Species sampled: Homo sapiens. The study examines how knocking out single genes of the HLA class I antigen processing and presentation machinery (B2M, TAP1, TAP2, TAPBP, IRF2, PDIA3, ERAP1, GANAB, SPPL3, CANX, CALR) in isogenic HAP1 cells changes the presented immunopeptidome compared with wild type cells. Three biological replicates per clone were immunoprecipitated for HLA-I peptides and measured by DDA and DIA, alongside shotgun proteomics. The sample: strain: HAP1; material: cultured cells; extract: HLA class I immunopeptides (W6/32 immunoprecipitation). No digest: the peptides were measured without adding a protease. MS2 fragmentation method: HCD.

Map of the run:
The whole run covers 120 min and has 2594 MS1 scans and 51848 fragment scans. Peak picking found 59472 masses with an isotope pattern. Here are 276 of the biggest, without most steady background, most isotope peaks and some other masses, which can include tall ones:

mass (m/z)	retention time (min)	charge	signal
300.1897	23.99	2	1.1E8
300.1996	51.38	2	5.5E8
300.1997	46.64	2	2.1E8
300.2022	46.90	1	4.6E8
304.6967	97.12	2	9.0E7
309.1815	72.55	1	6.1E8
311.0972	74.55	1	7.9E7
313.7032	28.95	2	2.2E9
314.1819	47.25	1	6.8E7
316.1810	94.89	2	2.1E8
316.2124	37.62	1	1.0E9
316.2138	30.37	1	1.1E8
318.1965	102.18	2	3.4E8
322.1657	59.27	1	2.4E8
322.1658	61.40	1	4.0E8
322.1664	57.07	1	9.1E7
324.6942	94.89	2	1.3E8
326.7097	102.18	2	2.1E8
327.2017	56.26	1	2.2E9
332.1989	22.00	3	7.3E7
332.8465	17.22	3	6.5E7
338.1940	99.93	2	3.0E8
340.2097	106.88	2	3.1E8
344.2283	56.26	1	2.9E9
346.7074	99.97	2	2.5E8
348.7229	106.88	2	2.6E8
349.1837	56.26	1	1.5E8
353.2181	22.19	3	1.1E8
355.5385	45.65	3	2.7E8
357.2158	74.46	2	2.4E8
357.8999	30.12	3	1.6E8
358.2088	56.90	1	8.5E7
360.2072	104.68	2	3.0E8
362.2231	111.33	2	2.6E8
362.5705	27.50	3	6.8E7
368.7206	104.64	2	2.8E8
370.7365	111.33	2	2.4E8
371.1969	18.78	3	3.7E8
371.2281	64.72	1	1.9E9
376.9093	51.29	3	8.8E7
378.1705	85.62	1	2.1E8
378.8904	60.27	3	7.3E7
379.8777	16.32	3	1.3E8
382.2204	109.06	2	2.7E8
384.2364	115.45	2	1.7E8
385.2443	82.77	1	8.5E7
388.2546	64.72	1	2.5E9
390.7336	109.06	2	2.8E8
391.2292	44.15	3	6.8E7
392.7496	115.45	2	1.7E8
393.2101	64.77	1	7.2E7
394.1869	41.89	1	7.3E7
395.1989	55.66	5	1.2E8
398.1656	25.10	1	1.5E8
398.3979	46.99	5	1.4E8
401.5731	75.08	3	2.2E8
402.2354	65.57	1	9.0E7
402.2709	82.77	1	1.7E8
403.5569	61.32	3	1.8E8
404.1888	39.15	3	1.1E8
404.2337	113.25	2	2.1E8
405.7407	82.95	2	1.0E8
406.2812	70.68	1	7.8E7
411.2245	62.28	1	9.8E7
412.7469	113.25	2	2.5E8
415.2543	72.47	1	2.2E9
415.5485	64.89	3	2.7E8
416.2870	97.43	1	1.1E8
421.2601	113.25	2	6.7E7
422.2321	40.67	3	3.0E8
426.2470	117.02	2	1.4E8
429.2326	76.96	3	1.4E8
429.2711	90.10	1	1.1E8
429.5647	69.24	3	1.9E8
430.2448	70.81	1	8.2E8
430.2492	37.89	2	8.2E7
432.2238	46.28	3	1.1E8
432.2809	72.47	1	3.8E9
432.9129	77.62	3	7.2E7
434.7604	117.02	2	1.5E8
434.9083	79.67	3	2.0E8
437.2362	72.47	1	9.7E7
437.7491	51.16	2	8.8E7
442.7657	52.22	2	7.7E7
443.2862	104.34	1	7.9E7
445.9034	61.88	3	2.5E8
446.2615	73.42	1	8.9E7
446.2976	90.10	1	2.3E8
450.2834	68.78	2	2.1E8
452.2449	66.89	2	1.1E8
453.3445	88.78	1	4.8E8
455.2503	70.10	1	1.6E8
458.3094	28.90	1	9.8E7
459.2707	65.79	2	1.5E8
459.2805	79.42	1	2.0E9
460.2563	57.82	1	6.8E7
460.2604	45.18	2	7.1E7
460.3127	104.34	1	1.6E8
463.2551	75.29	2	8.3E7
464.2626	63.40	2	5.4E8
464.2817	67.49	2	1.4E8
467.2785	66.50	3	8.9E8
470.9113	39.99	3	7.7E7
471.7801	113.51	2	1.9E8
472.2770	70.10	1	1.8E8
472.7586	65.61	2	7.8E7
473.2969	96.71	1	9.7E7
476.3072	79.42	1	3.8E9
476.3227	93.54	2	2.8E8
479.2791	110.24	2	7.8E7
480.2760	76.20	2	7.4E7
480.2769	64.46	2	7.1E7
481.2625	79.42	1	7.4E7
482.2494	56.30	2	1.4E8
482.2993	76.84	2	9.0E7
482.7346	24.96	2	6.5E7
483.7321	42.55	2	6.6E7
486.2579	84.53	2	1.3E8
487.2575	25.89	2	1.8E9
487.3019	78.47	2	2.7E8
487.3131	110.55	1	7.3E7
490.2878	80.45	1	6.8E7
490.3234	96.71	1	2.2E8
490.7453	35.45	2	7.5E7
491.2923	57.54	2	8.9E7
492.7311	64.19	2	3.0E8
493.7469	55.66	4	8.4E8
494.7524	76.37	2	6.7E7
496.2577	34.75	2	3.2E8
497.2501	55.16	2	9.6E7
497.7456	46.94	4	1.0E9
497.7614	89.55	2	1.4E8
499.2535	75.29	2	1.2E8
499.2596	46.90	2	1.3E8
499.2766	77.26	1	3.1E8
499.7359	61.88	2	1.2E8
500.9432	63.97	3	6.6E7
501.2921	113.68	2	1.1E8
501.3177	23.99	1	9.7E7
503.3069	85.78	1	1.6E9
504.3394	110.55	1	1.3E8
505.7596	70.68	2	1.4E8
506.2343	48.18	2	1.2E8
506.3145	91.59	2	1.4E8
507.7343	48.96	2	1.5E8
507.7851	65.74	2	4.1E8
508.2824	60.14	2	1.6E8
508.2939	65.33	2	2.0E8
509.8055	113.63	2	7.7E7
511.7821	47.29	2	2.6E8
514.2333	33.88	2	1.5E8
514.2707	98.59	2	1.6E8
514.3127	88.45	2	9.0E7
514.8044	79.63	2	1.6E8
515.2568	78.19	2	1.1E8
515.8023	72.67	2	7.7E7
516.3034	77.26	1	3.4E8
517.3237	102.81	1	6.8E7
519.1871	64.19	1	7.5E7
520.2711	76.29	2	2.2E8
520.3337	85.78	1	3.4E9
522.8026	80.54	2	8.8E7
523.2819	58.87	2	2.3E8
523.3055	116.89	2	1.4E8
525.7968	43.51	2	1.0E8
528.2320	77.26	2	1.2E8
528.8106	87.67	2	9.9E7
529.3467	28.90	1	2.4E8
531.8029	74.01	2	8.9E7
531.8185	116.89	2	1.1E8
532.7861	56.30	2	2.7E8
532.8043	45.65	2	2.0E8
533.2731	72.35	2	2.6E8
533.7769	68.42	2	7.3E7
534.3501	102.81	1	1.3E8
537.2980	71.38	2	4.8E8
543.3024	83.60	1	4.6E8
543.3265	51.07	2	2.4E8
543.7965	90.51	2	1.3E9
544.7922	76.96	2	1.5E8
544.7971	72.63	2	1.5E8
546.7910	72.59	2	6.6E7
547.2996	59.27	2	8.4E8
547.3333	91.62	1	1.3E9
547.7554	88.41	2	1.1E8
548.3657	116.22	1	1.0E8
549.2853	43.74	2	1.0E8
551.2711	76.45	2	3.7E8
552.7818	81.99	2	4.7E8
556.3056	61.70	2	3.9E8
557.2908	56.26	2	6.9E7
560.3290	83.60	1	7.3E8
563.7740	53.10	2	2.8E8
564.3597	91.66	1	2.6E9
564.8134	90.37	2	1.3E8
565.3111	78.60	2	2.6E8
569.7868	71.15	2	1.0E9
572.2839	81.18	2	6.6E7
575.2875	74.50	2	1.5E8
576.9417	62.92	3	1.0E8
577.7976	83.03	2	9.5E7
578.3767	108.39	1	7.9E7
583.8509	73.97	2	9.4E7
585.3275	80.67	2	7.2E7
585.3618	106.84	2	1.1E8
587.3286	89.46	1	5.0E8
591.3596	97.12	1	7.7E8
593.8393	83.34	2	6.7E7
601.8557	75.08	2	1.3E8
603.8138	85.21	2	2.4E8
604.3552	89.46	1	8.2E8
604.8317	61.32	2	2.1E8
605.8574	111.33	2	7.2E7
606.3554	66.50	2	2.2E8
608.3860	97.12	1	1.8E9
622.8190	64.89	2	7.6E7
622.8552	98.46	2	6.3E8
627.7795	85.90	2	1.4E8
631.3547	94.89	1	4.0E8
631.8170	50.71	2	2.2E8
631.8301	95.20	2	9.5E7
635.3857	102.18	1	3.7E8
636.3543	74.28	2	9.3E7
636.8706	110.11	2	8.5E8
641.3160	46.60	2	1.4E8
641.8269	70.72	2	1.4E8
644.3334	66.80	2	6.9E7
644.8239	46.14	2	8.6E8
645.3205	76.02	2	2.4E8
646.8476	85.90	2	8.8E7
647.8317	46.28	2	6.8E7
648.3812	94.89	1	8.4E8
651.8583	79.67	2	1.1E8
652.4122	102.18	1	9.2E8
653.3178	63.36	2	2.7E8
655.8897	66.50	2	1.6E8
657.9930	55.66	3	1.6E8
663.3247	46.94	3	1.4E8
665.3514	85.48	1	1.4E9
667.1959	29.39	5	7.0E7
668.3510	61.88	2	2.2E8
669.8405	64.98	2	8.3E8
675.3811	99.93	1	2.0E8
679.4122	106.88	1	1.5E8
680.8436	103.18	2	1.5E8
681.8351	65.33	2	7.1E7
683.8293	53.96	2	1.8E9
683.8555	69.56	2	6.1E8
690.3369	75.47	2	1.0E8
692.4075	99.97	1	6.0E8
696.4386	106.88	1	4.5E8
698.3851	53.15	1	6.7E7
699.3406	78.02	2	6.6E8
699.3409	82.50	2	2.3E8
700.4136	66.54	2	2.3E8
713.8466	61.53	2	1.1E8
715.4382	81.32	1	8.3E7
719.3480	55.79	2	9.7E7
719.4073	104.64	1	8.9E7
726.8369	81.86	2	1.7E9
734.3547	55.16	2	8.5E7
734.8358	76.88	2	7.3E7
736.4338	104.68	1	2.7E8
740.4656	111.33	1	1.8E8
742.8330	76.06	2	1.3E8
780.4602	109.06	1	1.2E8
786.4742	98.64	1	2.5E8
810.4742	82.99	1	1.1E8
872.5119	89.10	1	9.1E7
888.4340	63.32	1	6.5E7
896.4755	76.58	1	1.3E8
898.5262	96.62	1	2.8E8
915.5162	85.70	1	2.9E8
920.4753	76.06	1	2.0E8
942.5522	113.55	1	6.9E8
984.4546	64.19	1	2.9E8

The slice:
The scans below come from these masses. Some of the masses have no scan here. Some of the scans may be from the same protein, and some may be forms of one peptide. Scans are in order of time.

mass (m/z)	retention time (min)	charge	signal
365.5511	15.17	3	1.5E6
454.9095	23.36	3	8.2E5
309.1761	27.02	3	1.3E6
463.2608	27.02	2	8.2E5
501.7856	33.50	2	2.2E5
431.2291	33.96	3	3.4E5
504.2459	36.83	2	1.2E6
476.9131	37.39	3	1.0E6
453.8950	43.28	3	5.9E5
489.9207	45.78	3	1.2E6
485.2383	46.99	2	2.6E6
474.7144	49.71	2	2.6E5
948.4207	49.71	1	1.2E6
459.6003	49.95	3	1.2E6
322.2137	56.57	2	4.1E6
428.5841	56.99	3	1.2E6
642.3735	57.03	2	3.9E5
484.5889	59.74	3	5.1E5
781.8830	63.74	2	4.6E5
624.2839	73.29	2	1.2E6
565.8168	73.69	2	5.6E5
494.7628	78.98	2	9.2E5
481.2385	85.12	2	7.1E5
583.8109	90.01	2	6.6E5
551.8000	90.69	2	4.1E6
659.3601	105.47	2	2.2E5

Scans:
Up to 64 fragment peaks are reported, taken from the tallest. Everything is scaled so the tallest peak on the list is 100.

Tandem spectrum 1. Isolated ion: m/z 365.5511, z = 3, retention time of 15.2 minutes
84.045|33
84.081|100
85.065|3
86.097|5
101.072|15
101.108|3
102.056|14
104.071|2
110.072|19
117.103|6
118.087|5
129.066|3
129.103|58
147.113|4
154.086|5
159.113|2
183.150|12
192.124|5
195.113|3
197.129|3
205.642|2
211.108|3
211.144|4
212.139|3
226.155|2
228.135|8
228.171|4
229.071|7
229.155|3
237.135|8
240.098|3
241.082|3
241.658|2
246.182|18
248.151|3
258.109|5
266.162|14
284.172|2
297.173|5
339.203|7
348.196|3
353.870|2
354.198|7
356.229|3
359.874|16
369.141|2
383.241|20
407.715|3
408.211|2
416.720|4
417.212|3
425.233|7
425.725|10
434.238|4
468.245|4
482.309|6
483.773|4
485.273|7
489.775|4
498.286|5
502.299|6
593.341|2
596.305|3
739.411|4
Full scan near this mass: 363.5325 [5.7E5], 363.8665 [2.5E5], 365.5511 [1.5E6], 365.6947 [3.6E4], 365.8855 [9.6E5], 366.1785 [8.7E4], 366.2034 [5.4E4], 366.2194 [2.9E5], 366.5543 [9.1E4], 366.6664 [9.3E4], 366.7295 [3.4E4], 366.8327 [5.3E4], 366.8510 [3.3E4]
Best match: KVQEQVHKV (confidence 99%)
From: Histone-lysine N-methyltransferase, H3 lysine-36 specific (NSD1, Q96L73)
Interpreted peaks: 84.045: E-H2O immonium, 84.081: K-NH3 immonium, 101.072: Q immonium, 101.108: a1+, 102.056: E immonium, 110.072: H immonium, 118.087: y1+, 192.124: y3++, 211.144: b2-NH3+, 228.171: b2+, 229.155: y2-NH3+, 241.658: y4++, 246.182: y2+, 297.173: y5-NH3++, 339.203: b3-NH3+, 356.229: b3+, 359.874: p-NH3+++, 383.241: y3+, 416.720: b7-NH3++, 425.233: b7++, 425.725: y7-NH3++, 434.238: y7++, 468.245: b4-NH3+, 482.309: y4+, 483.773: y8++, 485.273: b4+, 593.341: y5-NH3+, 596.305: b5-NH3+, 739.411: y6+

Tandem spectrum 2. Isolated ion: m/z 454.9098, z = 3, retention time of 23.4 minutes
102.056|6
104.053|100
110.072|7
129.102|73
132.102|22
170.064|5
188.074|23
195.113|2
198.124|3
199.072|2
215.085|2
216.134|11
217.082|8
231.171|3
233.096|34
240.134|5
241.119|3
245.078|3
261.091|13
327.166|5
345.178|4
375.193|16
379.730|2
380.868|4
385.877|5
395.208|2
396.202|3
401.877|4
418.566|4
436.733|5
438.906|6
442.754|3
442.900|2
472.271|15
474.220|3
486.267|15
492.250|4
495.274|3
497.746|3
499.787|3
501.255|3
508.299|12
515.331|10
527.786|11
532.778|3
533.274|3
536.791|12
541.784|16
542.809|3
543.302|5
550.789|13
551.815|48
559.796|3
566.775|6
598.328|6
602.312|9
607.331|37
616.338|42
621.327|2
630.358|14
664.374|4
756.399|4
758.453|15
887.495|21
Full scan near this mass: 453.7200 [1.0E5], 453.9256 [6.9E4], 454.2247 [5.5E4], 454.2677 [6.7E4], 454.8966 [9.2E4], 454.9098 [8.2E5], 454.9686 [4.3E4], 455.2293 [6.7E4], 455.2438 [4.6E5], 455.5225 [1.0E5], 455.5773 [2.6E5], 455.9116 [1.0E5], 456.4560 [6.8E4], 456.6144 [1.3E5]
Best match: MESKEKDRQVL (confidence 99%)
From: Squalene synthase (FDFT1, P37268)
Interpreted peaks: 102.056: E immonium, 104.053: M immonium, 132.102: y1+, 198.124: int SK-H2O, 199.072: int ES-H2O, 216.134: int SK, 217.082: int ES, 231.171: y2+, 233.096: a2+, 261.091: b2+, 327.166: int ESK-H2O, 345.178: int ESK, 379.730: y6++, 474.220: int ESKE, 499.787: y8-NH3++, 508.299: y8++, 515.331: y4+, 542.809: y9-H2O++, 543.302: y9-NH3++, 551.815: y9++, 566.775: b9++, 607.331: y10-H2O++, 616.338: y10++, 630.358: y5+, 758.453: y6+, 887.495: y7+

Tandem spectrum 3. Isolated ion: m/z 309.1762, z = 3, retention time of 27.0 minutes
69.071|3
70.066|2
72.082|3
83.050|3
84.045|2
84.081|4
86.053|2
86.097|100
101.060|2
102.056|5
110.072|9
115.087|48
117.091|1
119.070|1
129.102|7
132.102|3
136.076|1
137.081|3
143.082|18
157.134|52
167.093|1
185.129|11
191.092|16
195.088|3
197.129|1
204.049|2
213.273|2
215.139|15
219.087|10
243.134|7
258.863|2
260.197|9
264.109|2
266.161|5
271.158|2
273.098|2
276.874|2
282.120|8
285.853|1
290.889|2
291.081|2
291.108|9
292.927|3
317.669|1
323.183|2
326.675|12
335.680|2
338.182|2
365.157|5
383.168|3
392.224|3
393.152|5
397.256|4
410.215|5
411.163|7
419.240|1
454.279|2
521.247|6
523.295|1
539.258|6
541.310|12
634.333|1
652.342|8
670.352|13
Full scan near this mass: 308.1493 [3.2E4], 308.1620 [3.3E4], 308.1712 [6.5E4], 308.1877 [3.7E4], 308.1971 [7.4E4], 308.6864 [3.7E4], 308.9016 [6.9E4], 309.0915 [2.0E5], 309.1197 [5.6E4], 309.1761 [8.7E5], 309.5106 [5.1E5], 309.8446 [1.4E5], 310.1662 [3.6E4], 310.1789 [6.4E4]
Best match: AAIESGHKL (confidence 99%)
From: Peroxisome proliferator-activated receptor gamma coactivator-related protein 1 (PPRC1, Q5VV67)
Interpreted peaks: 84.045: E-H2O immonium, 84.081: K-NH3 immonium, 86.097: L/I immonium, 102.056: E immonium, 110.072: H immonium, 115.087: a2+, 132.102: y1+, 143.082: b2+, 157.134: int AI-CO, 167.093: int GH-CO, 185.129: int AI, 195.088: int GH, 215.139: int IE-CO, 243.134: int IE, 260.197: y2+, 264.109: int SGH-H2O, 266.161: int HK, 271.158: y5++, 282.120: int SGH, 323.183: int GHK, 326.675: y6-H2O++, 335.680: y6++, 392.224: y7++, 397.256: y3+, 410.215: int SGHK, 411.163: int ESGH, 454.279: y4+, 523.295: y5-H2O+, 541.310: y5+, 652.342: y6-H2O+, 670.352: y6+

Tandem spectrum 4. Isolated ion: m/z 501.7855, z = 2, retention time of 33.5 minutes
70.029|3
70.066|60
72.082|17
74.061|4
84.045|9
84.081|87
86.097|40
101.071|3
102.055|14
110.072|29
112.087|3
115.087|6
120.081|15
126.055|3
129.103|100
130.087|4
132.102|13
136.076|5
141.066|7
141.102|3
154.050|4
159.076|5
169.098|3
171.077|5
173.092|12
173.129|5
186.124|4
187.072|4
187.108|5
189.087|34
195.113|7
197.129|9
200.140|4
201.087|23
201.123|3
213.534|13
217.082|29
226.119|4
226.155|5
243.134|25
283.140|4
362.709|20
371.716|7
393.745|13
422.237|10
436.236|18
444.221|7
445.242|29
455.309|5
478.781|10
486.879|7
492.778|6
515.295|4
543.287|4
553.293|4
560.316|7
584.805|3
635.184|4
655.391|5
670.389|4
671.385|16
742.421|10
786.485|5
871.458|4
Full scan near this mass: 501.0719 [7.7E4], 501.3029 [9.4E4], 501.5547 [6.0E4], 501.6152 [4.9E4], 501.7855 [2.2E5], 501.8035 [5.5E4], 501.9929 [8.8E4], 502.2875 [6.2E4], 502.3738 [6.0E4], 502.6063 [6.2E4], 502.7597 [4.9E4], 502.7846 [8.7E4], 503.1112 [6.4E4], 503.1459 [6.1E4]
Best match: SEARVKAEL (confidence 99%)
From: Transcription factor IIIB 90 kDa subunit (BRF1, Q92994)
Interpreted peaks: 72.082: V immonium, 84.045: E-H2O immonium, 84.081: K-NH3 immonium, 86.097: L/I immonium, 102.055: E immonium, 112.087: R-NH3 immonium, 132.102: y1+, 189.087: a2+, 217.082: b2+, 243.134: y2-H2O+, 362.709: b7-H2O++, 371.716: b7++, 393.745: y7++, 436.236: b8++, 444.221: b4+, 455.309: int ARVK, 492.778: p-H2O++, 515.295: a5+, 543.287: b5+, 671.385: b6+, 742.421: b7+, 786.485: y7+, 871.458: b8+

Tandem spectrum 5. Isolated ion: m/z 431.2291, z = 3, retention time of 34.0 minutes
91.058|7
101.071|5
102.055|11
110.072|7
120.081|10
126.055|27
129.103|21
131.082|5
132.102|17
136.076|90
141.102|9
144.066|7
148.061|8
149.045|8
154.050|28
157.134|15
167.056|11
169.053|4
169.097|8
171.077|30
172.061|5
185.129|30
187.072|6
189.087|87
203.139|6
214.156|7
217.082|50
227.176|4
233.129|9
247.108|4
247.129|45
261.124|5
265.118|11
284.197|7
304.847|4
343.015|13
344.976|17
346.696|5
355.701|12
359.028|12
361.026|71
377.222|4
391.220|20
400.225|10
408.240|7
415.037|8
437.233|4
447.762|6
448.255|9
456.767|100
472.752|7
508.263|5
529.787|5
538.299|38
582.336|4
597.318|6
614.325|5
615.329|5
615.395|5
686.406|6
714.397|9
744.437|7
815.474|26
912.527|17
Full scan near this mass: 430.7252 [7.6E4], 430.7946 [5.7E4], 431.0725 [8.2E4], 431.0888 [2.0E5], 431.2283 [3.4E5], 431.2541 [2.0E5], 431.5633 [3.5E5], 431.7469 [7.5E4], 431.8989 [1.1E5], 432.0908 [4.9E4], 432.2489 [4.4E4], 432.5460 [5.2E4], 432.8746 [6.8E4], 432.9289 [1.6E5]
Best match: SEYPAERKQAL (confidence 99%)
From: Exportin-T (XPOT, O43592)
Interpreted peaks: 101.071: Q immonium, 102.055: E immonium, 132.102: y1+, 136.076: Y immonium, 141.102: int PA-CO, 169.097: int PA, 185.129: y2-H2O+, 189.087: a2+, 203.139: y2+, 217.082: b2+, 233.129: int YP-CO, 261.124: int YP, 304.847: y8+++, 408.240: y7++, 447.762: y8-H2O++, 448.255: y8-NH3++, 456.767: y8++, 529.787: y9-NH3++, 538.299: y9++, 582.336: int PAERK, 615.395: y5+, 744.437: y6+, 815.474: y7+, 912.527: y8+

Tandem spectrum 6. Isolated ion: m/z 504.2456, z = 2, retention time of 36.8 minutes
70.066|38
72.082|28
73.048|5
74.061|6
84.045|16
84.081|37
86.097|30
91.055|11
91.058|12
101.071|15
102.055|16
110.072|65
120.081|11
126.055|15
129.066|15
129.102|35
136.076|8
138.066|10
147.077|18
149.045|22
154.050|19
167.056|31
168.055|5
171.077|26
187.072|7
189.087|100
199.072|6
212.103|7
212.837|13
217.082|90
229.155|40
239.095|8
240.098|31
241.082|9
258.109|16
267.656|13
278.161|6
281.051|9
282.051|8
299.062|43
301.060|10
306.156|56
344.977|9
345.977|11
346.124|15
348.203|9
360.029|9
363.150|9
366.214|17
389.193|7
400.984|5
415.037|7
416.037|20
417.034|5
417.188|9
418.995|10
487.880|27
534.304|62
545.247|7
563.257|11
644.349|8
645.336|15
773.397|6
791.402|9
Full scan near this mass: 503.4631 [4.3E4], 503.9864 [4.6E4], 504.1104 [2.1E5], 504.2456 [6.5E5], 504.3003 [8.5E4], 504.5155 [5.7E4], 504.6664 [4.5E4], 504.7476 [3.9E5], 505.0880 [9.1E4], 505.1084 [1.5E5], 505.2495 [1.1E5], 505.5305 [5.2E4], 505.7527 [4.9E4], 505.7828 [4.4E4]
Best match: SEEQPAHPL (confidence 99%)
From: Thioredoxin domain-containing protein 15 (TXNDC15, Q96J42)
Interpreted peaks: 70.066: P immonium, 84.045: E-H2O immonium, 86.097: L/I immonium, 101.071: Q immonium, 102.055: E immonium, 110.072: H immonium, 189.087: a2+, 199.072: b2-H2O+, 217.082: b2+, 229.155: y2+, 240.098: int EQ-H2O, 258.109: int EQ, 267.656: y5++, 306.156: int PAH, 346.124: b3+, 348.203: y3-H2O+, 366.214: y3+, 534.304: y5+, 645.336: y6-NH3+, 773.397: y7-H2O+, 791.402: y7+

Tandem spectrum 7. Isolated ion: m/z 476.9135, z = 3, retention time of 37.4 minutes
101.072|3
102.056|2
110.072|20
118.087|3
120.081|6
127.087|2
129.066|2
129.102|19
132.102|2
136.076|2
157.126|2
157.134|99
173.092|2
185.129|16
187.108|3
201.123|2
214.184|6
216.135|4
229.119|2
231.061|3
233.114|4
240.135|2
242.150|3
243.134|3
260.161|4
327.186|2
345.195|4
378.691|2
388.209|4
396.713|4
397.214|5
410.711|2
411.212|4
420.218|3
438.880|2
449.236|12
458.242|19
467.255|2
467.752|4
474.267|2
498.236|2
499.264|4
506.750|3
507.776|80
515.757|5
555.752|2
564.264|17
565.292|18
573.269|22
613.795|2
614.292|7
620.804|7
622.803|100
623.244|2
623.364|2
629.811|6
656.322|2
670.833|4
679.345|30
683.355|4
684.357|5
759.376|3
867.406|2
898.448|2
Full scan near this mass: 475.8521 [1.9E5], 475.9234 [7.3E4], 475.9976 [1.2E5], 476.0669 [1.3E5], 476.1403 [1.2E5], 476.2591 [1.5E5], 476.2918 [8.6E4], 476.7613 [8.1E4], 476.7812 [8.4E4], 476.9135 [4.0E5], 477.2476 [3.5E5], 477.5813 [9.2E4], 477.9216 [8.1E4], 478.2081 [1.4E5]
Best match: ALDDVRNRQQDV (confidence 99%)
From: E3 ubiquitin/ISG15 ligase TRIM25 (TRIM25, Q14258)
Interpreted peaks: 101.072: Q immonium, 118.087: y1+, 157.134: a2+, 185.129: b2+, 201.123: int LD-CO, 229.119: int LD, 231.061: int DD, 233.114: y2+, 449.236: y7-H2O++, 458.242: y7++, 499.264: y8-NH3++, 507.776: y8++, 565.292: y9++, 613.795: y10-H2O++, 614.292: y10-NH3++, 622.803: y10++, 656.322: b11++, 670.833: y11-NH3++, 679.345: y11++, 759.376: y6+, 898.448: y7-NH3+

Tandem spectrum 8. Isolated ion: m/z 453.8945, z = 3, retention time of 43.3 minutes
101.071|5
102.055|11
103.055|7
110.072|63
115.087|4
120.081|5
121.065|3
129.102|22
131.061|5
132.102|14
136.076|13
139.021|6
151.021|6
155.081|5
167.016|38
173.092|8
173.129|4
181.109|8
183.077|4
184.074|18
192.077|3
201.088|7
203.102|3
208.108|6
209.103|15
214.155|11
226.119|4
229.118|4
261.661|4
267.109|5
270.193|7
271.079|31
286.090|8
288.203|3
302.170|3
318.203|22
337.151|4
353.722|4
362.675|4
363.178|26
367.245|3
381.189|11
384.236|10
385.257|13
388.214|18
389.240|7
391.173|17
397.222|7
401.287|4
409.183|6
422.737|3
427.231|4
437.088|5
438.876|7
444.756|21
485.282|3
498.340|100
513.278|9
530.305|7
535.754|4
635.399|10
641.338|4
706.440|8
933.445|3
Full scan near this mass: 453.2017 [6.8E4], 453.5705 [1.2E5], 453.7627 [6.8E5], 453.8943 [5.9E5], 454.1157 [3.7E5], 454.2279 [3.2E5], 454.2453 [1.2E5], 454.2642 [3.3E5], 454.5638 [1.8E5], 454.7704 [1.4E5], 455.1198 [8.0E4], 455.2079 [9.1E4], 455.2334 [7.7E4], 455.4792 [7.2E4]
Best match: RLNEQYEHASI (confidence 99%)
From: Caprin-1 (CAPRIN1, Q14444)
Interpreted peaks: 101.071: Q immonium, 102.055: E immonium, 110.072: H immonium, 132.102: y1+, 136.076: Y immonium, 270.193: b2+, 384.236: b3+, 427.231: y4+, 485.282: a4+, 513.278: b4+, 535.754: b8++, 641.338: b5+, 933.445: b7+

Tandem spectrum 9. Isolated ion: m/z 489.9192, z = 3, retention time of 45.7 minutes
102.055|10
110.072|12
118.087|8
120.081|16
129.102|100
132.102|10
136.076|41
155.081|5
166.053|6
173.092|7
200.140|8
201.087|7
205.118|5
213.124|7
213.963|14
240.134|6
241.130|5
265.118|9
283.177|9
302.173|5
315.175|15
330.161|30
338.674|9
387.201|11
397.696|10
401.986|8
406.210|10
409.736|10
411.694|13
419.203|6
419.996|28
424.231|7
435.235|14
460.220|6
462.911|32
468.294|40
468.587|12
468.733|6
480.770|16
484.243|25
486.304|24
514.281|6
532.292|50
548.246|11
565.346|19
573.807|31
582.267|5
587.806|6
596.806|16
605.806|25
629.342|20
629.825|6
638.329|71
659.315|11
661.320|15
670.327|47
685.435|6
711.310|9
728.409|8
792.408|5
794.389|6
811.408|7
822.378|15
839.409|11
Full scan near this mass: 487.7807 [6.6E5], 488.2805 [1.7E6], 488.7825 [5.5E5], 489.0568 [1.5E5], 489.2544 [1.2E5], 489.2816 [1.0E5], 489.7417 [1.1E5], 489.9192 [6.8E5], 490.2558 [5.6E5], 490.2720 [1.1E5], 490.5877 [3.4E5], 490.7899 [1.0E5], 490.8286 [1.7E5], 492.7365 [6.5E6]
Best match: KEFRDYPPLRM(+15.99) (confidence 99%)
From: Very-long-chain enoyl-CoA reductase (TECR, Q9NZ01)
Interpreted peaks: 102.055: E immonium, 120.081: F immonium, 136.076: Y immonium, 166.053: y1+, 240.134: b2-H2O+, 283.177: y5-CH4SO++, 315.175: y5++, 330.161: b5-NH3++, 338.674: b5++, 387.201: b3-H2O+, 411.694: b6-NH3++, 419.203: int FRD, 435.235: y3+, 460.220: b7-NH3++, 468.294: y4-CH4SO+, 468.587: p-CH4SO+++, 468.733: b7++, 484.243: p-NH3+++, 514.281: y4-H2O+, 532.292: y4+, 548.246: int EFRD, 565.346: y5-CH4SO+, 573.807: b9++, 582.267: int FRDY, 596.806: y9-H2O++, 605.806: y9++, 629.342: y5+, 638.329: y10-CH4SO++, 659.315: b5-NH3+, 661.320: y10-H2O++, 670.327: y10++, 728.409: y6-CH4SO+, 792.408: y6+, 811.408: a6+, 822.378: b6-NH3+, 839.409: b6+

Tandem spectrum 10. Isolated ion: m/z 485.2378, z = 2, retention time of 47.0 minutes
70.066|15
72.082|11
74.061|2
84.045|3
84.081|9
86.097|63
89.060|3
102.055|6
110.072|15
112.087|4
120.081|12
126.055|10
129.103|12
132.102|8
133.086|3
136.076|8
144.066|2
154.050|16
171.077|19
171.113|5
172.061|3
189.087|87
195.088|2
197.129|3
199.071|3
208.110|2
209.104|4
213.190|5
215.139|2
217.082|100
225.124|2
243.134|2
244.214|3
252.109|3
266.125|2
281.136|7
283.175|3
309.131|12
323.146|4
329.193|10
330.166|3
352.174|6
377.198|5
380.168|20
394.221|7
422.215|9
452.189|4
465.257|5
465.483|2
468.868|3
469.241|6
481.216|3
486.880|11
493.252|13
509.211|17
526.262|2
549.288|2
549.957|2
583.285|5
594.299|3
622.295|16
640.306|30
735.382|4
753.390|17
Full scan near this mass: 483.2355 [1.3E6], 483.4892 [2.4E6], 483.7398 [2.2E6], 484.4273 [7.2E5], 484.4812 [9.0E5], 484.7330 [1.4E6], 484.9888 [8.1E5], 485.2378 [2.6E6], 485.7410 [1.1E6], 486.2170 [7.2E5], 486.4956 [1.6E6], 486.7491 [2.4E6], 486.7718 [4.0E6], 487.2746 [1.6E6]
Best match: SELGGGHAEL (confidence 99%)
From: Histone-lysine N-methyltransferase, H3 lysine-36 specific (NSD1, Q96L73)
Interpreted peaks: 84.045: E-H2O immonium, 86.097: L/I immonium, 102.055: E immonium, 110.072: H immonium, 132.102: y1+, 171.113: int LG, 189.087: a2+, 195.088: int GH, 199.071: b2-H2O+, 209.104: int HA, 217.082: b2+, 243.134: y2-H2O+, 252.109: int GGH, 266.125: int GHA, 309.131: int GGGH, 323.146: int GGHA, 330.166: b3+, 377.198: y8++, 469.241: y4+, 526.262: y5+, 583.285: y6+, 622.295: y7-H2O+, 640.306: y7+, 735.382: y8-H2O+, 753.390: y8+

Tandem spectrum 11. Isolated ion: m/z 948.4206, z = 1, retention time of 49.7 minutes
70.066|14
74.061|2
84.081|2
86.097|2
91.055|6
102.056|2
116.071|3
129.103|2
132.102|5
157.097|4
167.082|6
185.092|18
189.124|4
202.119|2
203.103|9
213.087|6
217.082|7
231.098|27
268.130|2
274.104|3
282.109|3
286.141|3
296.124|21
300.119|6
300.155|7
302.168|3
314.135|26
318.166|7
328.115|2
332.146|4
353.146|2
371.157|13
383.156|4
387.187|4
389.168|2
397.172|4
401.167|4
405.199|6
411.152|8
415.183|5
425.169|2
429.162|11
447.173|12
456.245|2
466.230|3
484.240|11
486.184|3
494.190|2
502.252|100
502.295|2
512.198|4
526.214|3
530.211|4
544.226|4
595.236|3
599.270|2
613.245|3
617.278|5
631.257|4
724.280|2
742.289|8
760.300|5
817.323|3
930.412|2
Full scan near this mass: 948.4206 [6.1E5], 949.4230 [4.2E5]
Best match: TETDPSEGL (confidence 99%)
From: Calcyclin-binding protein (CACYBP, Q9HB71)
Interpreted peaks: 70.066: P immonium, 74.061: a1+, 86.097: L/I immonium, 102.056: E immonium, 132.102: y1+, 157.097: int PS-CO, 167.082: int PS-H2O, 185.092: int PS, 189.124: y2+, 203.103: a2+, 213.087: int DP, 217.082: int TD, 231.098: b2+, 274.104: int SEG, 282.109: int DPS-H2O, 296.124: int TDP-H2O, 300.119: int DPS, 300.155: y3-H2O+, 314.135: int TDP, 318.166: y3+, 332.146: b3+, 371.157: int PSEG, 387.187: y4-H2O+, 401.167: int TDPS, 405.199: y4+, 429.162: b4-H2O+, 447.173: b4+, 484.240: y5-H2O+, 502.252: y5+, 526.214: b5-H2O+, 544.226: b5+, 599.270: y6-H2O+, 613.245: b6-H2O+, 617.278: y6+, 631.257: b6+, 742.289: b7-H2O+, 760.300: b7+, 817.323: b8+, 930.412: p-H2O+

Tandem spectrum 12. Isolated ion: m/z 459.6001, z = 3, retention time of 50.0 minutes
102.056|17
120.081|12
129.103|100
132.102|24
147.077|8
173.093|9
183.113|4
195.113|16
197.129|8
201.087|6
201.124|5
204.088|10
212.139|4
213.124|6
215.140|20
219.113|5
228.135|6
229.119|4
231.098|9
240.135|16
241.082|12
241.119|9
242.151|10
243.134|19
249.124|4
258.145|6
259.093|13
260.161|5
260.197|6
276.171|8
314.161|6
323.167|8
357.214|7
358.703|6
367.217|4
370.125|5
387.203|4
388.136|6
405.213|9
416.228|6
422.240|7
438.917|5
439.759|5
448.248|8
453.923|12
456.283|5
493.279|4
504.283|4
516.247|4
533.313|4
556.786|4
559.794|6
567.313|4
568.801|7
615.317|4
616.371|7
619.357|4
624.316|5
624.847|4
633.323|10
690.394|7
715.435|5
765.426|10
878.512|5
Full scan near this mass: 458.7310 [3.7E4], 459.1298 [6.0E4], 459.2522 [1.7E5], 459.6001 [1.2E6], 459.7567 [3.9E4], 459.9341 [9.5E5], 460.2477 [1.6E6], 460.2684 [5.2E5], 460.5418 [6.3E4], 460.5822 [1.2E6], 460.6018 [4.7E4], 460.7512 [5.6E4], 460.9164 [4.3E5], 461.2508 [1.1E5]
Best match: KEFKEVEKVQL (confidence 99%)
From: Protein FAM228B (FAM228B, P0C875)
Interpreted peaks: 102.056: E immonium, 120.081: F immonium, 132.102: y1+, 240.135: b2-H2O+, 241.119: b2-NH3+, 242.151: y2-H2O+, 243.134: y2-NH3+, 258.145: b2+, 260.161: y2+, 323.167: b5-NH3++, 357.214: int KEV, 387.203: b3-H2O+, 405.213: b3+, 453.923: p-NH3+++, 456.283: int VEKV, 504.283: int FKEV, 533.313: b4+, 616.371: y5+, 624.847: y10++, 715.435: y6+

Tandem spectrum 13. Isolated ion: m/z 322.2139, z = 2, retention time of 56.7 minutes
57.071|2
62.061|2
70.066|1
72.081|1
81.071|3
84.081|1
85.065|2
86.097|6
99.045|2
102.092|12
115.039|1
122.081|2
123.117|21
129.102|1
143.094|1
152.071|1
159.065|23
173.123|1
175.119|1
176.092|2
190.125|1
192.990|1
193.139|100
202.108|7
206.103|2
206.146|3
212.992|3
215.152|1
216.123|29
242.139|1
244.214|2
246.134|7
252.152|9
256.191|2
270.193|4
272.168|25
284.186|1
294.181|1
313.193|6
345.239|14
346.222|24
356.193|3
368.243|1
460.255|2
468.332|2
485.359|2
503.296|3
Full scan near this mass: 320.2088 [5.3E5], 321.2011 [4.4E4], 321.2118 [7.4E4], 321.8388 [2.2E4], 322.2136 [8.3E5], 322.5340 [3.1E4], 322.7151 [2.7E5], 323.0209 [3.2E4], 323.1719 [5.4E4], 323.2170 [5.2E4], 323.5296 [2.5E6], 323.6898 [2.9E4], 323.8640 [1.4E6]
Best match: unknown

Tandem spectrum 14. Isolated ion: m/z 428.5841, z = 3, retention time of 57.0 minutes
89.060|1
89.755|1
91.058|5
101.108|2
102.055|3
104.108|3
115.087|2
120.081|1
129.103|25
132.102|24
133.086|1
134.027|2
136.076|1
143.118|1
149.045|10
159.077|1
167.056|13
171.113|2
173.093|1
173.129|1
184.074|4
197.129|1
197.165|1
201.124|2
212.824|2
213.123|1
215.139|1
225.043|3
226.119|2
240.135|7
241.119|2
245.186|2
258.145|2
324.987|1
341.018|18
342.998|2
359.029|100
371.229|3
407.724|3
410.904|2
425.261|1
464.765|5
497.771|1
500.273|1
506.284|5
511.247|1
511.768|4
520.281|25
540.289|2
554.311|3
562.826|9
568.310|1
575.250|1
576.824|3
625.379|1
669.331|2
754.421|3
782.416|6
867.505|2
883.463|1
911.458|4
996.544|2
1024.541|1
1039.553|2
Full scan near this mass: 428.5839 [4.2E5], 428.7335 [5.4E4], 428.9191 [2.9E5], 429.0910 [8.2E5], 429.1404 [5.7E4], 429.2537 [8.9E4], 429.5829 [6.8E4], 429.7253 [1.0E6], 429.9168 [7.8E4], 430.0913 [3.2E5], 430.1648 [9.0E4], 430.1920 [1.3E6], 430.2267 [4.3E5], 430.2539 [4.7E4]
Best match: KELESARPQLL (confidence 99%)
From: Sterile alpha motif domain-containing protein 11 (SAMD11, Q96NU1)
Interpreted peaks: 101.108: a1+, 102.055: E immonium, 132.102: y1+, 240.135: b2-H2O+, 241.119: b2-NH3+, 245.186: y2+, 258.145: b2+, 371.229: b3+, 407.724: b7++, 500.273: b4+, 511.768: b9-NH3++, 520.281: b9++, 568.310: b10-NH3++, 576.824: b10++, 1039.553: b9+

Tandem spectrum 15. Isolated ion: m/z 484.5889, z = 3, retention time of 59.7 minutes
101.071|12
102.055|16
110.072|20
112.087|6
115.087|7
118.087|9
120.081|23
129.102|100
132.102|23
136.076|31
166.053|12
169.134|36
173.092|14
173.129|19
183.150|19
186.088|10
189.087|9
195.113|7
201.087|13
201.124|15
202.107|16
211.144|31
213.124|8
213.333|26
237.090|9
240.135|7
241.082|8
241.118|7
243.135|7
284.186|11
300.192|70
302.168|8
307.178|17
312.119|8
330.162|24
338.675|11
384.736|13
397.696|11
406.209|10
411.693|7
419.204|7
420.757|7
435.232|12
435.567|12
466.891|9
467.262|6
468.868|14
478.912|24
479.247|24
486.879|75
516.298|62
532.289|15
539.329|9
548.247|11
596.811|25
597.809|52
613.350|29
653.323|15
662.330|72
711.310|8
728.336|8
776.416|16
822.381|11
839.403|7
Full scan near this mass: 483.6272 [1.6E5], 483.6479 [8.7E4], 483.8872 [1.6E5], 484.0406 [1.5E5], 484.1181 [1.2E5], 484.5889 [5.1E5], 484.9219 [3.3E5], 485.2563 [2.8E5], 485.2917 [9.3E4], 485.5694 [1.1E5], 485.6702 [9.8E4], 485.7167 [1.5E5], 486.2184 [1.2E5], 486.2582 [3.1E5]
Relative to scan 9, this peptide measures about 15.99 Da lighter. The peaks in common include that scan's b5++ and b6+. Moved by the same mass, divided by the ion's charge: scan 9's y4+ to 516.298, y5+ to 613.350, y5++ to 307.178, y6+ to 776.416, y9++ to 597.809.
Best match: KEFRDYPPLRM (confidence 99%)
From: Very-long-chain enoyl-CoA reductase (TECR, Q9NZ01)
Interpreted peaks: 102.055: E immonium, 112.087: R-NH3 immonium, 120.081: F immonium, 136.076: Y immonium, 240.135: b2-H2O+, 241.118: b2-NH3+, 307.178: y5++, 330.162: b5-NH3++, 338.675: b5++, 411.693: b6-NH3++, 419.204: int FRD, 478.912: p-NH3+++, 479.247: p-NH3+++ iso1, 516.298: y4+, 548.247: int EFRD, 597.809: y9++, 613.350: y5+, 653.323: y10-H2O++, 662.330: y10++, 776.416: y6+, 822.381: b6-NH3+, 839.403: b6+

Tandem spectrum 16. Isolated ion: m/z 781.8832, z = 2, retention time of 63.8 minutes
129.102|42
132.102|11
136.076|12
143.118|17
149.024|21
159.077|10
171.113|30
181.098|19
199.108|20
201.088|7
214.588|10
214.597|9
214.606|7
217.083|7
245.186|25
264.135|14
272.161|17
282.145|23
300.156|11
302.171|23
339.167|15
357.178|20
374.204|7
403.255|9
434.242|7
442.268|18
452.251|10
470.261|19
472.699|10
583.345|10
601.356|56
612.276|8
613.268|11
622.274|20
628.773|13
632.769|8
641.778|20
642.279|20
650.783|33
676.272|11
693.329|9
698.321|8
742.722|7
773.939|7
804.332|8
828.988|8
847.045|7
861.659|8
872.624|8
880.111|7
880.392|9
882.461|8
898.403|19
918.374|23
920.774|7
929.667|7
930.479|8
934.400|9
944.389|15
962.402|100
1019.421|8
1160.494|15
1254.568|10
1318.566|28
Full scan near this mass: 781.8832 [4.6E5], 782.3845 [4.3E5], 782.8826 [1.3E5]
Best match: AEM(+15.99)RGDQGTPTTGLL (confidence 99%)
From: Non-structural maintenance of chromosomes element 3 homolog (NSMCE3, Q96MG7)
Interpreted peaks: 132.102: y1+, 201.088: b2+, 245.186: y2+, 272.161: int TGL, 282.145: int TPT-H2O, 300.156: int TPT, 357.178: int GTPT, 403.255: y4+, 470.261: int PTTGL, 472.699: b9-H2O++, 583.345: y6-H2O+, 601.356: y6+, 612.276: b6-CH4SO+, 622.274: b12-H2O++, 650.783: b13-H2O++, 676.272: b6+, 804.332: b7+, 898.403: b9-CH4SO+, 934.400: a9+, 944.389: b9-H2O+, 962.402: b9+, 1160.494: b11+, 1254.568: b13-CH4SO+, 1318.566: b13+

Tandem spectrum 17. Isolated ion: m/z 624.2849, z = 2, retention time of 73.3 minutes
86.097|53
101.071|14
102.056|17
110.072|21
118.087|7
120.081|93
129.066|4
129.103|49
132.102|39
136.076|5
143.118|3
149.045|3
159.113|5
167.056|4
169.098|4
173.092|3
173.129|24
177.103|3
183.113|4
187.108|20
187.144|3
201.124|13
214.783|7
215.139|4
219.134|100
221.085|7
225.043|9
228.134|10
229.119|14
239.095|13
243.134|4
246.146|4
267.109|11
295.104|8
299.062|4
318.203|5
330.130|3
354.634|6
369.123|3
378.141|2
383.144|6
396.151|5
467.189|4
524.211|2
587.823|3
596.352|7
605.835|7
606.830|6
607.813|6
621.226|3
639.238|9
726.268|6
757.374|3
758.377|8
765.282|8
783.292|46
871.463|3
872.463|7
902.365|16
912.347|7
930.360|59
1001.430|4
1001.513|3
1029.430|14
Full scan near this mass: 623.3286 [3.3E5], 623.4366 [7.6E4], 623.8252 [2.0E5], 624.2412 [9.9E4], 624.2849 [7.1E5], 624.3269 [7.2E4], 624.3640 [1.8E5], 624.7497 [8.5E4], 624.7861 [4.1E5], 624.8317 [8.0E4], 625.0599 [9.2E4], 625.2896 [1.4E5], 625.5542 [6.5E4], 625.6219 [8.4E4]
Best match: HEEAGDSGFVSL (confidence 99%)
From: Peroxisome proliferator-activated receptor gamma coactivator-related protein 1 (PPRC1, Q5VV67)
Interpreted peaks: 86.097: L/I immonium, 101.071: int AG-CO, 102.056: E immonium, 110.072: H immonium, 120.081: F immonium, 129.066: int AG, 132.102: y1+, 159.113: int VS-CO, 169.098: int VS-H2O, 187.108: int VS, 201.124: y2-H2O+, 219.134: y2+, 267.109: b2+, 318.203: y3+, 330.130: int EEA, 354.634: b7-H2O++, 378.141: b3-H2O+, 383.144: b8-H2O++, 396.151: b3+, 467.189: b4+, 524.211: b5+, 621.226: b6-H2O+, 639.238: b6+, 726.268: b7+, 765.282: b8-H2O+, 783.292: b8+, 902.365: a9+, 912.347: b9-H2O+, 930.360: b9+, 1001.430: a10+, 1029.430: b10+

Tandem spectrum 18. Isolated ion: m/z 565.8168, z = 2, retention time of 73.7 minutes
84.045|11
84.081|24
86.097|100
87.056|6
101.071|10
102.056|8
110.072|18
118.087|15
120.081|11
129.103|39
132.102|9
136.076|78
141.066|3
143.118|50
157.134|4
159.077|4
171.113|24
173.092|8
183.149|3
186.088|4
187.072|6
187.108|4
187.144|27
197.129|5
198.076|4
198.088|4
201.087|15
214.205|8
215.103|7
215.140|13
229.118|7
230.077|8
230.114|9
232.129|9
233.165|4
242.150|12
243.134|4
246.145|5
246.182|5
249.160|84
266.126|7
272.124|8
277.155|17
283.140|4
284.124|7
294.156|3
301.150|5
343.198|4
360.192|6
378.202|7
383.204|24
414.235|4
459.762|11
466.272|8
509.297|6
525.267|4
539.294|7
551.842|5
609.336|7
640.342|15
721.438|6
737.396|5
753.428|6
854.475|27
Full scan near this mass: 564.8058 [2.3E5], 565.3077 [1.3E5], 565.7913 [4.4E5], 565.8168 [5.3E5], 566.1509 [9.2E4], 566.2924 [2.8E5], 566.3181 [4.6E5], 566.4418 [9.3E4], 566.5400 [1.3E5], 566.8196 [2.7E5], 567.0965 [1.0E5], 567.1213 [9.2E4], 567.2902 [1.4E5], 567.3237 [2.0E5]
Best match: YITLTGVHQV (confidence 99%)
From: Calcyclin-binding protein (CACYBP, Q9HB71)
Interpreted peaks: 84.045: Q-NH3 immonium, 86.097: L/I immonium, 101.071: Q immonium, 110.072: H immonium, 118.087: y1+, 136.076: Y immonium, 141.066: int TG-H2O, 159.077: int TG, 187.144: int IT-CO, 197.129: int IT-H2O, 215.140: int IT, 229.118: y2-NH3+, 246.145: y2+, 249.160: a2+, 266.126: int HQ, 277.155: b2+, 294.156: int GVH, 360.192: b3-H2O+, 378.202: b3+, 383.204: y3+, 539.294: y5+, 640.342: y6+, 753.428: y7+, 854.475: y8+

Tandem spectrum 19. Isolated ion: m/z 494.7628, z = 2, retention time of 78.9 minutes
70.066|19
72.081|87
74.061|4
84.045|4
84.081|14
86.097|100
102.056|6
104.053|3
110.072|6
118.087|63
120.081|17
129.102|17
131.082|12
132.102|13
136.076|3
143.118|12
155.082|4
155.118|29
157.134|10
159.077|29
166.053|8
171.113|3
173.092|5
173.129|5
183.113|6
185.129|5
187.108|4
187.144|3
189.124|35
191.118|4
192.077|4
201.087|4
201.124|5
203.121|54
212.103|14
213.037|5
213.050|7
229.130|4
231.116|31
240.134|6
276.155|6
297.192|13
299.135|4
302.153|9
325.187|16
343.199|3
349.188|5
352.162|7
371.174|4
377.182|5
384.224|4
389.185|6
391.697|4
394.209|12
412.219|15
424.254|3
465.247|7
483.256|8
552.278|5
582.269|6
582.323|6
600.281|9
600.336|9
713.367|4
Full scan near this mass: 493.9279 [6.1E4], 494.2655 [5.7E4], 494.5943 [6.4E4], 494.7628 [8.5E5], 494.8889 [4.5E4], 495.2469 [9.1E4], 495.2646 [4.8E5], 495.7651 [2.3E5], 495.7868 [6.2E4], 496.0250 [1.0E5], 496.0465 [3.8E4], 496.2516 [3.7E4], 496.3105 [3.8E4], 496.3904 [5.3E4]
Best match: VMASPGGLSAV (confidence 99%)
From: Anillin (ANLN, Q9NQW6)
Interpreted peaks: 70.066: P immonium, 72.081: V immonium, 86.097: L/I immonium, 104.053: M immonium, 118.087: y1+, 131.082: int AS-CO, 155.082: int PG, 159.077: int AS, 171.113: y2-H2O+, 173.129: int LS-CO, 183.113: int LS-H2O, 189.124: y2+, 201.124: int LS, 203.121: a2+, 212.103: int PGG, 231.116: b2+, 276.155: y3+, 299.135: int SPGG, 302.153: b3+, 325.187: int PGGL, 371.174: b4-H2O+, 389.185: b4+, 412.219: int PGGLS, 483.256: int PGGLSA, 582.269: b7-H2O+, 582.323: y7-H2O+, 600.281: b7+, 600.336: y7+, 713.367: b8+

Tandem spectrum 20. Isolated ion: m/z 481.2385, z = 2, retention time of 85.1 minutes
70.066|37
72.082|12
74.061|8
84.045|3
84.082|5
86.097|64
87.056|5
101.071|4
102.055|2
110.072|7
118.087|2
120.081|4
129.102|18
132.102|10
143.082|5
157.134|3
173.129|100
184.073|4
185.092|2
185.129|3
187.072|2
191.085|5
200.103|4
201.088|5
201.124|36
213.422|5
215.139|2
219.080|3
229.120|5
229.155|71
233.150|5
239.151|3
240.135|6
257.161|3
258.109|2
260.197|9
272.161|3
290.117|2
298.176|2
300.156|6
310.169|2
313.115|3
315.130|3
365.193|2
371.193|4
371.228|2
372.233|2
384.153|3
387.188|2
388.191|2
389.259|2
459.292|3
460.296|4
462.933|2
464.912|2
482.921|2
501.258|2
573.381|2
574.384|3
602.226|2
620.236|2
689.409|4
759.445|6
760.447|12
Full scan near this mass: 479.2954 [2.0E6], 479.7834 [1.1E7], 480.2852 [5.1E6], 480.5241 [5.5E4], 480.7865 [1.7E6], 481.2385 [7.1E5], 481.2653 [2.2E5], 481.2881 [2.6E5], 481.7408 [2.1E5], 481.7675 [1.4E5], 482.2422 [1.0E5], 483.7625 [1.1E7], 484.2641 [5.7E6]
Best match: SMAENSIPL (confidence 98%)
From: Forkhead box protein P1 (FOXP1, Q9H334)
Interpreted peaks: 70.066: P immonium, 84.045: E-H2O immonium, 86.097: L/I immonium, 87.056: N immonium, 102.055: E immonium, 132.102: y1+, 191.085: a2+, 219.080: b2+, 229.155: y2+, 290.117: b3+, 298.176: int SIP, 315.130: int AEN, 602.226: b6-H2O+, 620.236: b6+

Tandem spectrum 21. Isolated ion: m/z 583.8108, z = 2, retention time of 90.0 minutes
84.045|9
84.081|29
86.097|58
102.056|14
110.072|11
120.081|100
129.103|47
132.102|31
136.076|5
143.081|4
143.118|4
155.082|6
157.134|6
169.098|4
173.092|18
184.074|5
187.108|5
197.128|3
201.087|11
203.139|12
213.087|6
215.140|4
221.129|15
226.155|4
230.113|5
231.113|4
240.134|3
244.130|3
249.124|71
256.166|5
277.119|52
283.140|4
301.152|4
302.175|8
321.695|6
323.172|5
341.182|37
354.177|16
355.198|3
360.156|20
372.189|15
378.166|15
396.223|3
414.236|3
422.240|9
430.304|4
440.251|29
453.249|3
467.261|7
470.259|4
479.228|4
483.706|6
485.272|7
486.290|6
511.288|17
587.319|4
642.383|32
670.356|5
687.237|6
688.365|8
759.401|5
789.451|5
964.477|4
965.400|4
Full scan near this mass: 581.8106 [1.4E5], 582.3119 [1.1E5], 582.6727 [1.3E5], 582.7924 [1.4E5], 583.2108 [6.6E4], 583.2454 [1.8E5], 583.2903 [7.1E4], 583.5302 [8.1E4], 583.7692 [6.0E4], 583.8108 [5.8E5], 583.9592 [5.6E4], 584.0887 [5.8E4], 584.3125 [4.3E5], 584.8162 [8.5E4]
Best match: FETFPDKVAI (confidence 99%)
From: Glycogen phosphorylase, brain form (PYGB, P11216)
Interpreted peaks: 84.045: E-H2O immonium, 84.081: K-NH3 immonium, 86.097: L/I immonium, 102.056: E immonium, 120.081: F immonium, 132.102: y1+, 203.139: y2+, 213.087: int PD, 244.130: int DK, 249.124: a2+, 277.119: b2+, 321.695: y6++, 341.182: int PDK, 360.156: b3-H2O+, 378.166: b3+, 414.236: int DKVA, 430.304: y4+, 440.251: int PDKV, 511.288: int PDKVA, 642.383: y6+, 789.451: y7+, 964.477: b8+

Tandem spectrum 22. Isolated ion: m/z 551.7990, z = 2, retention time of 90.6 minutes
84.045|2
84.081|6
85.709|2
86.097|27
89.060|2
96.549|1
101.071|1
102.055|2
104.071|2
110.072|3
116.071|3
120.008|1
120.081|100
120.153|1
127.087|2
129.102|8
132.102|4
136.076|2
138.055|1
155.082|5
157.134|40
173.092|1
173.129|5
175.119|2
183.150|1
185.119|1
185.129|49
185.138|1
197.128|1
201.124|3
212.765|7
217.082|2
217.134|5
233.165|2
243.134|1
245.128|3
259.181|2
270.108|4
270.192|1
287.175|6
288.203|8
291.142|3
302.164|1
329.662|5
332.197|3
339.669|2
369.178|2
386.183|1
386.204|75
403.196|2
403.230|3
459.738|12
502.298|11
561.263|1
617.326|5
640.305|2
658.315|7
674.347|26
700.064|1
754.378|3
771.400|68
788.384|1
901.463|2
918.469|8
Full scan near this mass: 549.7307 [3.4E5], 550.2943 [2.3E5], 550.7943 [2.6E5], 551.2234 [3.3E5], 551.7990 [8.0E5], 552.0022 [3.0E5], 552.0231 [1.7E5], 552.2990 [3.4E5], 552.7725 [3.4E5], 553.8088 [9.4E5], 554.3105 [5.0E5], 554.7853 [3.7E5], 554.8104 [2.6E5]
Best match: ALFPGDVDRL (confidence 99%)
From: Glycogen phosphorylase, brain form (PYGB, P11216)
Interpreted peaks: 86.097: L/I immonium, 120.081: F immonium, 127.087: int PG-CO, 132.102: y1+, 155.082: int PG, 157.134: a2+, 185.129: b2+, 217.134: int FP-CO, 245.128: int FP, 270.108: int PGD, 270.192: y2-H2O+, 288.203: y2+, 332.197: b3+, 369.178: int PGDV, 386.204: y7++, 403.230: y3+, 459.738: y8++, 502.298: y4+, 617.326: y5+, 640.305: int PGDVDR, 674.347: y6+, 754.378: y7-NH3+, 771.400: y7+, 918.469: y8+

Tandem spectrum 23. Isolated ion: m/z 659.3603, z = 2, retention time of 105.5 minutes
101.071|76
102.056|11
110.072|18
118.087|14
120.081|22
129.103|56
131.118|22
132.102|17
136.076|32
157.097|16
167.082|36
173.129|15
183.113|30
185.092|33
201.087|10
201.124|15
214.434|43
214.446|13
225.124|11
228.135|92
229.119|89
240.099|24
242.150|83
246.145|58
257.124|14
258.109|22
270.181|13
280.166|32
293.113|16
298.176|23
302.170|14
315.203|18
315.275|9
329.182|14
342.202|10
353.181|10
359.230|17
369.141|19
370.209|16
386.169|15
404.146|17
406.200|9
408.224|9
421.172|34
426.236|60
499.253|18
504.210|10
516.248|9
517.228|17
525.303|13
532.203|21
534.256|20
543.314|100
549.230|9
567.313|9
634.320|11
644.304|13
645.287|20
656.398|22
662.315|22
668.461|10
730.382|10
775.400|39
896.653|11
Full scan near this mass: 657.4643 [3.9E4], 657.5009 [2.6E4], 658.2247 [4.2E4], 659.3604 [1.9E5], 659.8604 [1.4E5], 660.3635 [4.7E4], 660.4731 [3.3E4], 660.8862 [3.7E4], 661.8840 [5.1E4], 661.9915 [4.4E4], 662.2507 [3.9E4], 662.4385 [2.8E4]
Best match: LQQEYLPSLQV (confidence 99%)
From: Exportin-T (XPOT, O43592)
Interpreted peaks: 101.071: Q immonium, 102.056: E immonium, 118.087: y1+, 136.076: Y immonium, 225.124: b2-NH3+, 228.135: y2-H2O+, 229.119: y2-NH3+, 242.150: b2+, 246.145: y2+, 280.166: int LPS-H2O, 298.176: int LPS, 329.182: int SLQ, 342.202: y3-NH3+, 353.181: b3-NH3+, 359.230: y3+, 370.209: b3+, 386.169: int QQE, 406.200: int EYL, 421.172: int QEY, 426.236: int PSLQ, 499.253: b4+, 525.303: y5-H2O+, 534.256: int QEYL, 543.314: y5+, 549.230: int QQEY, 634.320: a5+, 644.304: b5-H2O+, 645.287: b5-NH3+, 656.398: y6+, 662.315: b5+, 775.400: b6+

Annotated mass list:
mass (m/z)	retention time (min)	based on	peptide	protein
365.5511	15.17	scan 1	KVQEQVHKV	NSD1
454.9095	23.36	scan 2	MESKEKDRQVL	FDFT1
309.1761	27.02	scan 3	AAIESGHKL	PPRC1
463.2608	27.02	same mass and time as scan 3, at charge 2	AAIESGHKL	PPRC1
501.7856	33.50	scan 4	SEARVKAEL	BRF1
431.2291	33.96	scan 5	SEYPAERKQAL	XPOT
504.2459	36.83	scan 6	SEEQPAHPL	TXNDC15
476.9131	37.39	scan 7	ALDDVRNRQQDV	TRIM25
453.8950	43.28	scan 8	RLNEQYEHASI	CAPRIN1
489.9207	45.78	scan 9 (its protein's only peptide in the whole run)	KEFRDYPPLRM(+15.99)	TECR (rests on one peptide)
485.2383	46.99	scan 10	SELGGGHAEL	NSD1
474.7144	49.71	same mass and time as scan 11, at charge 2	TETDPSEGL	CACYBP
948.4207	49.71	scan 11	TETDPSEGL	CACYBP
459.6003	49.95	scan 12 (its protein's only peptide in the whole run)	KEFKEVEKVQL	FAM228B (rests on one peptide)
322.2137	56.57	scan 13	unknown	-
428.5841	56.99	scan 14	KELESARPQLL	SAMD11
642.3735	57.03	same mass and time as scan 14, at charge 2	KELESARPQLL	SAMD11
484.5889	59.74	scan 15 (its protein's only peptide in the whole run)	KEFRDYPPLRM	TECR (rests on one peptide)
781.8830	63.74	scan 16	AEM(+15.99)RGDQGTPTTGLL	NSMCE3
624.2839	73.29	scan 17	HEEAGDSGFVSL	PPRC1
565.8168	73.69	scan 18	YITLTGVHQV	CACYBP
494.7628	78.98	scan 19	VMASPGGLSAV	ANLN
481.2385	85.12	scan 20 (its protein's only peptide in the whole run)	SMAENSIPL	FOXP1 (rests on one peptide)
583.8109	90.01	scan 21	FETFPDKVAI	PYGB
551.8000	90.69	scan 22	ALFPGDVDRL	PYGB
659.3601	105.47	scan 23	LQQEYLPSLQV	XPOT

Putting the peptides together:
- Scans 1 and 10: 2 peptides of Histone-lysine N-methyltransferase, H3 lysine-36 specific (NSD1, Q96L73). These scans cover residues 1300-1308 and 1359-1368 of its 2696 residues.
- Scans 3 and 17: 2 peptides of Peroxisome proliferator-activated receptor gamma coactivator-related protein 1 (PPRC1, Q5VV67). These scans cover residues 55-66 and 1596-1604 of its 1664 residues.
- Scans 5 and 23: 2 peptides of Exportin-T (XPOT, O43592). These scans cover residues 606-616 and 919-929 of its 962 residues.
- Scans 11 and 18: 2 peptides of Calcyclin-binding protein (CACYBP, Q9HB71). These scans cover residues 90-99 and 183-191 of its 228 residues.
- Scans 21 and 22: 2 peptides of Glycogen phosphorylase, brain form (PYGB, P11216). These scans cover residues 327-336 and 417-426 of its 843 residues.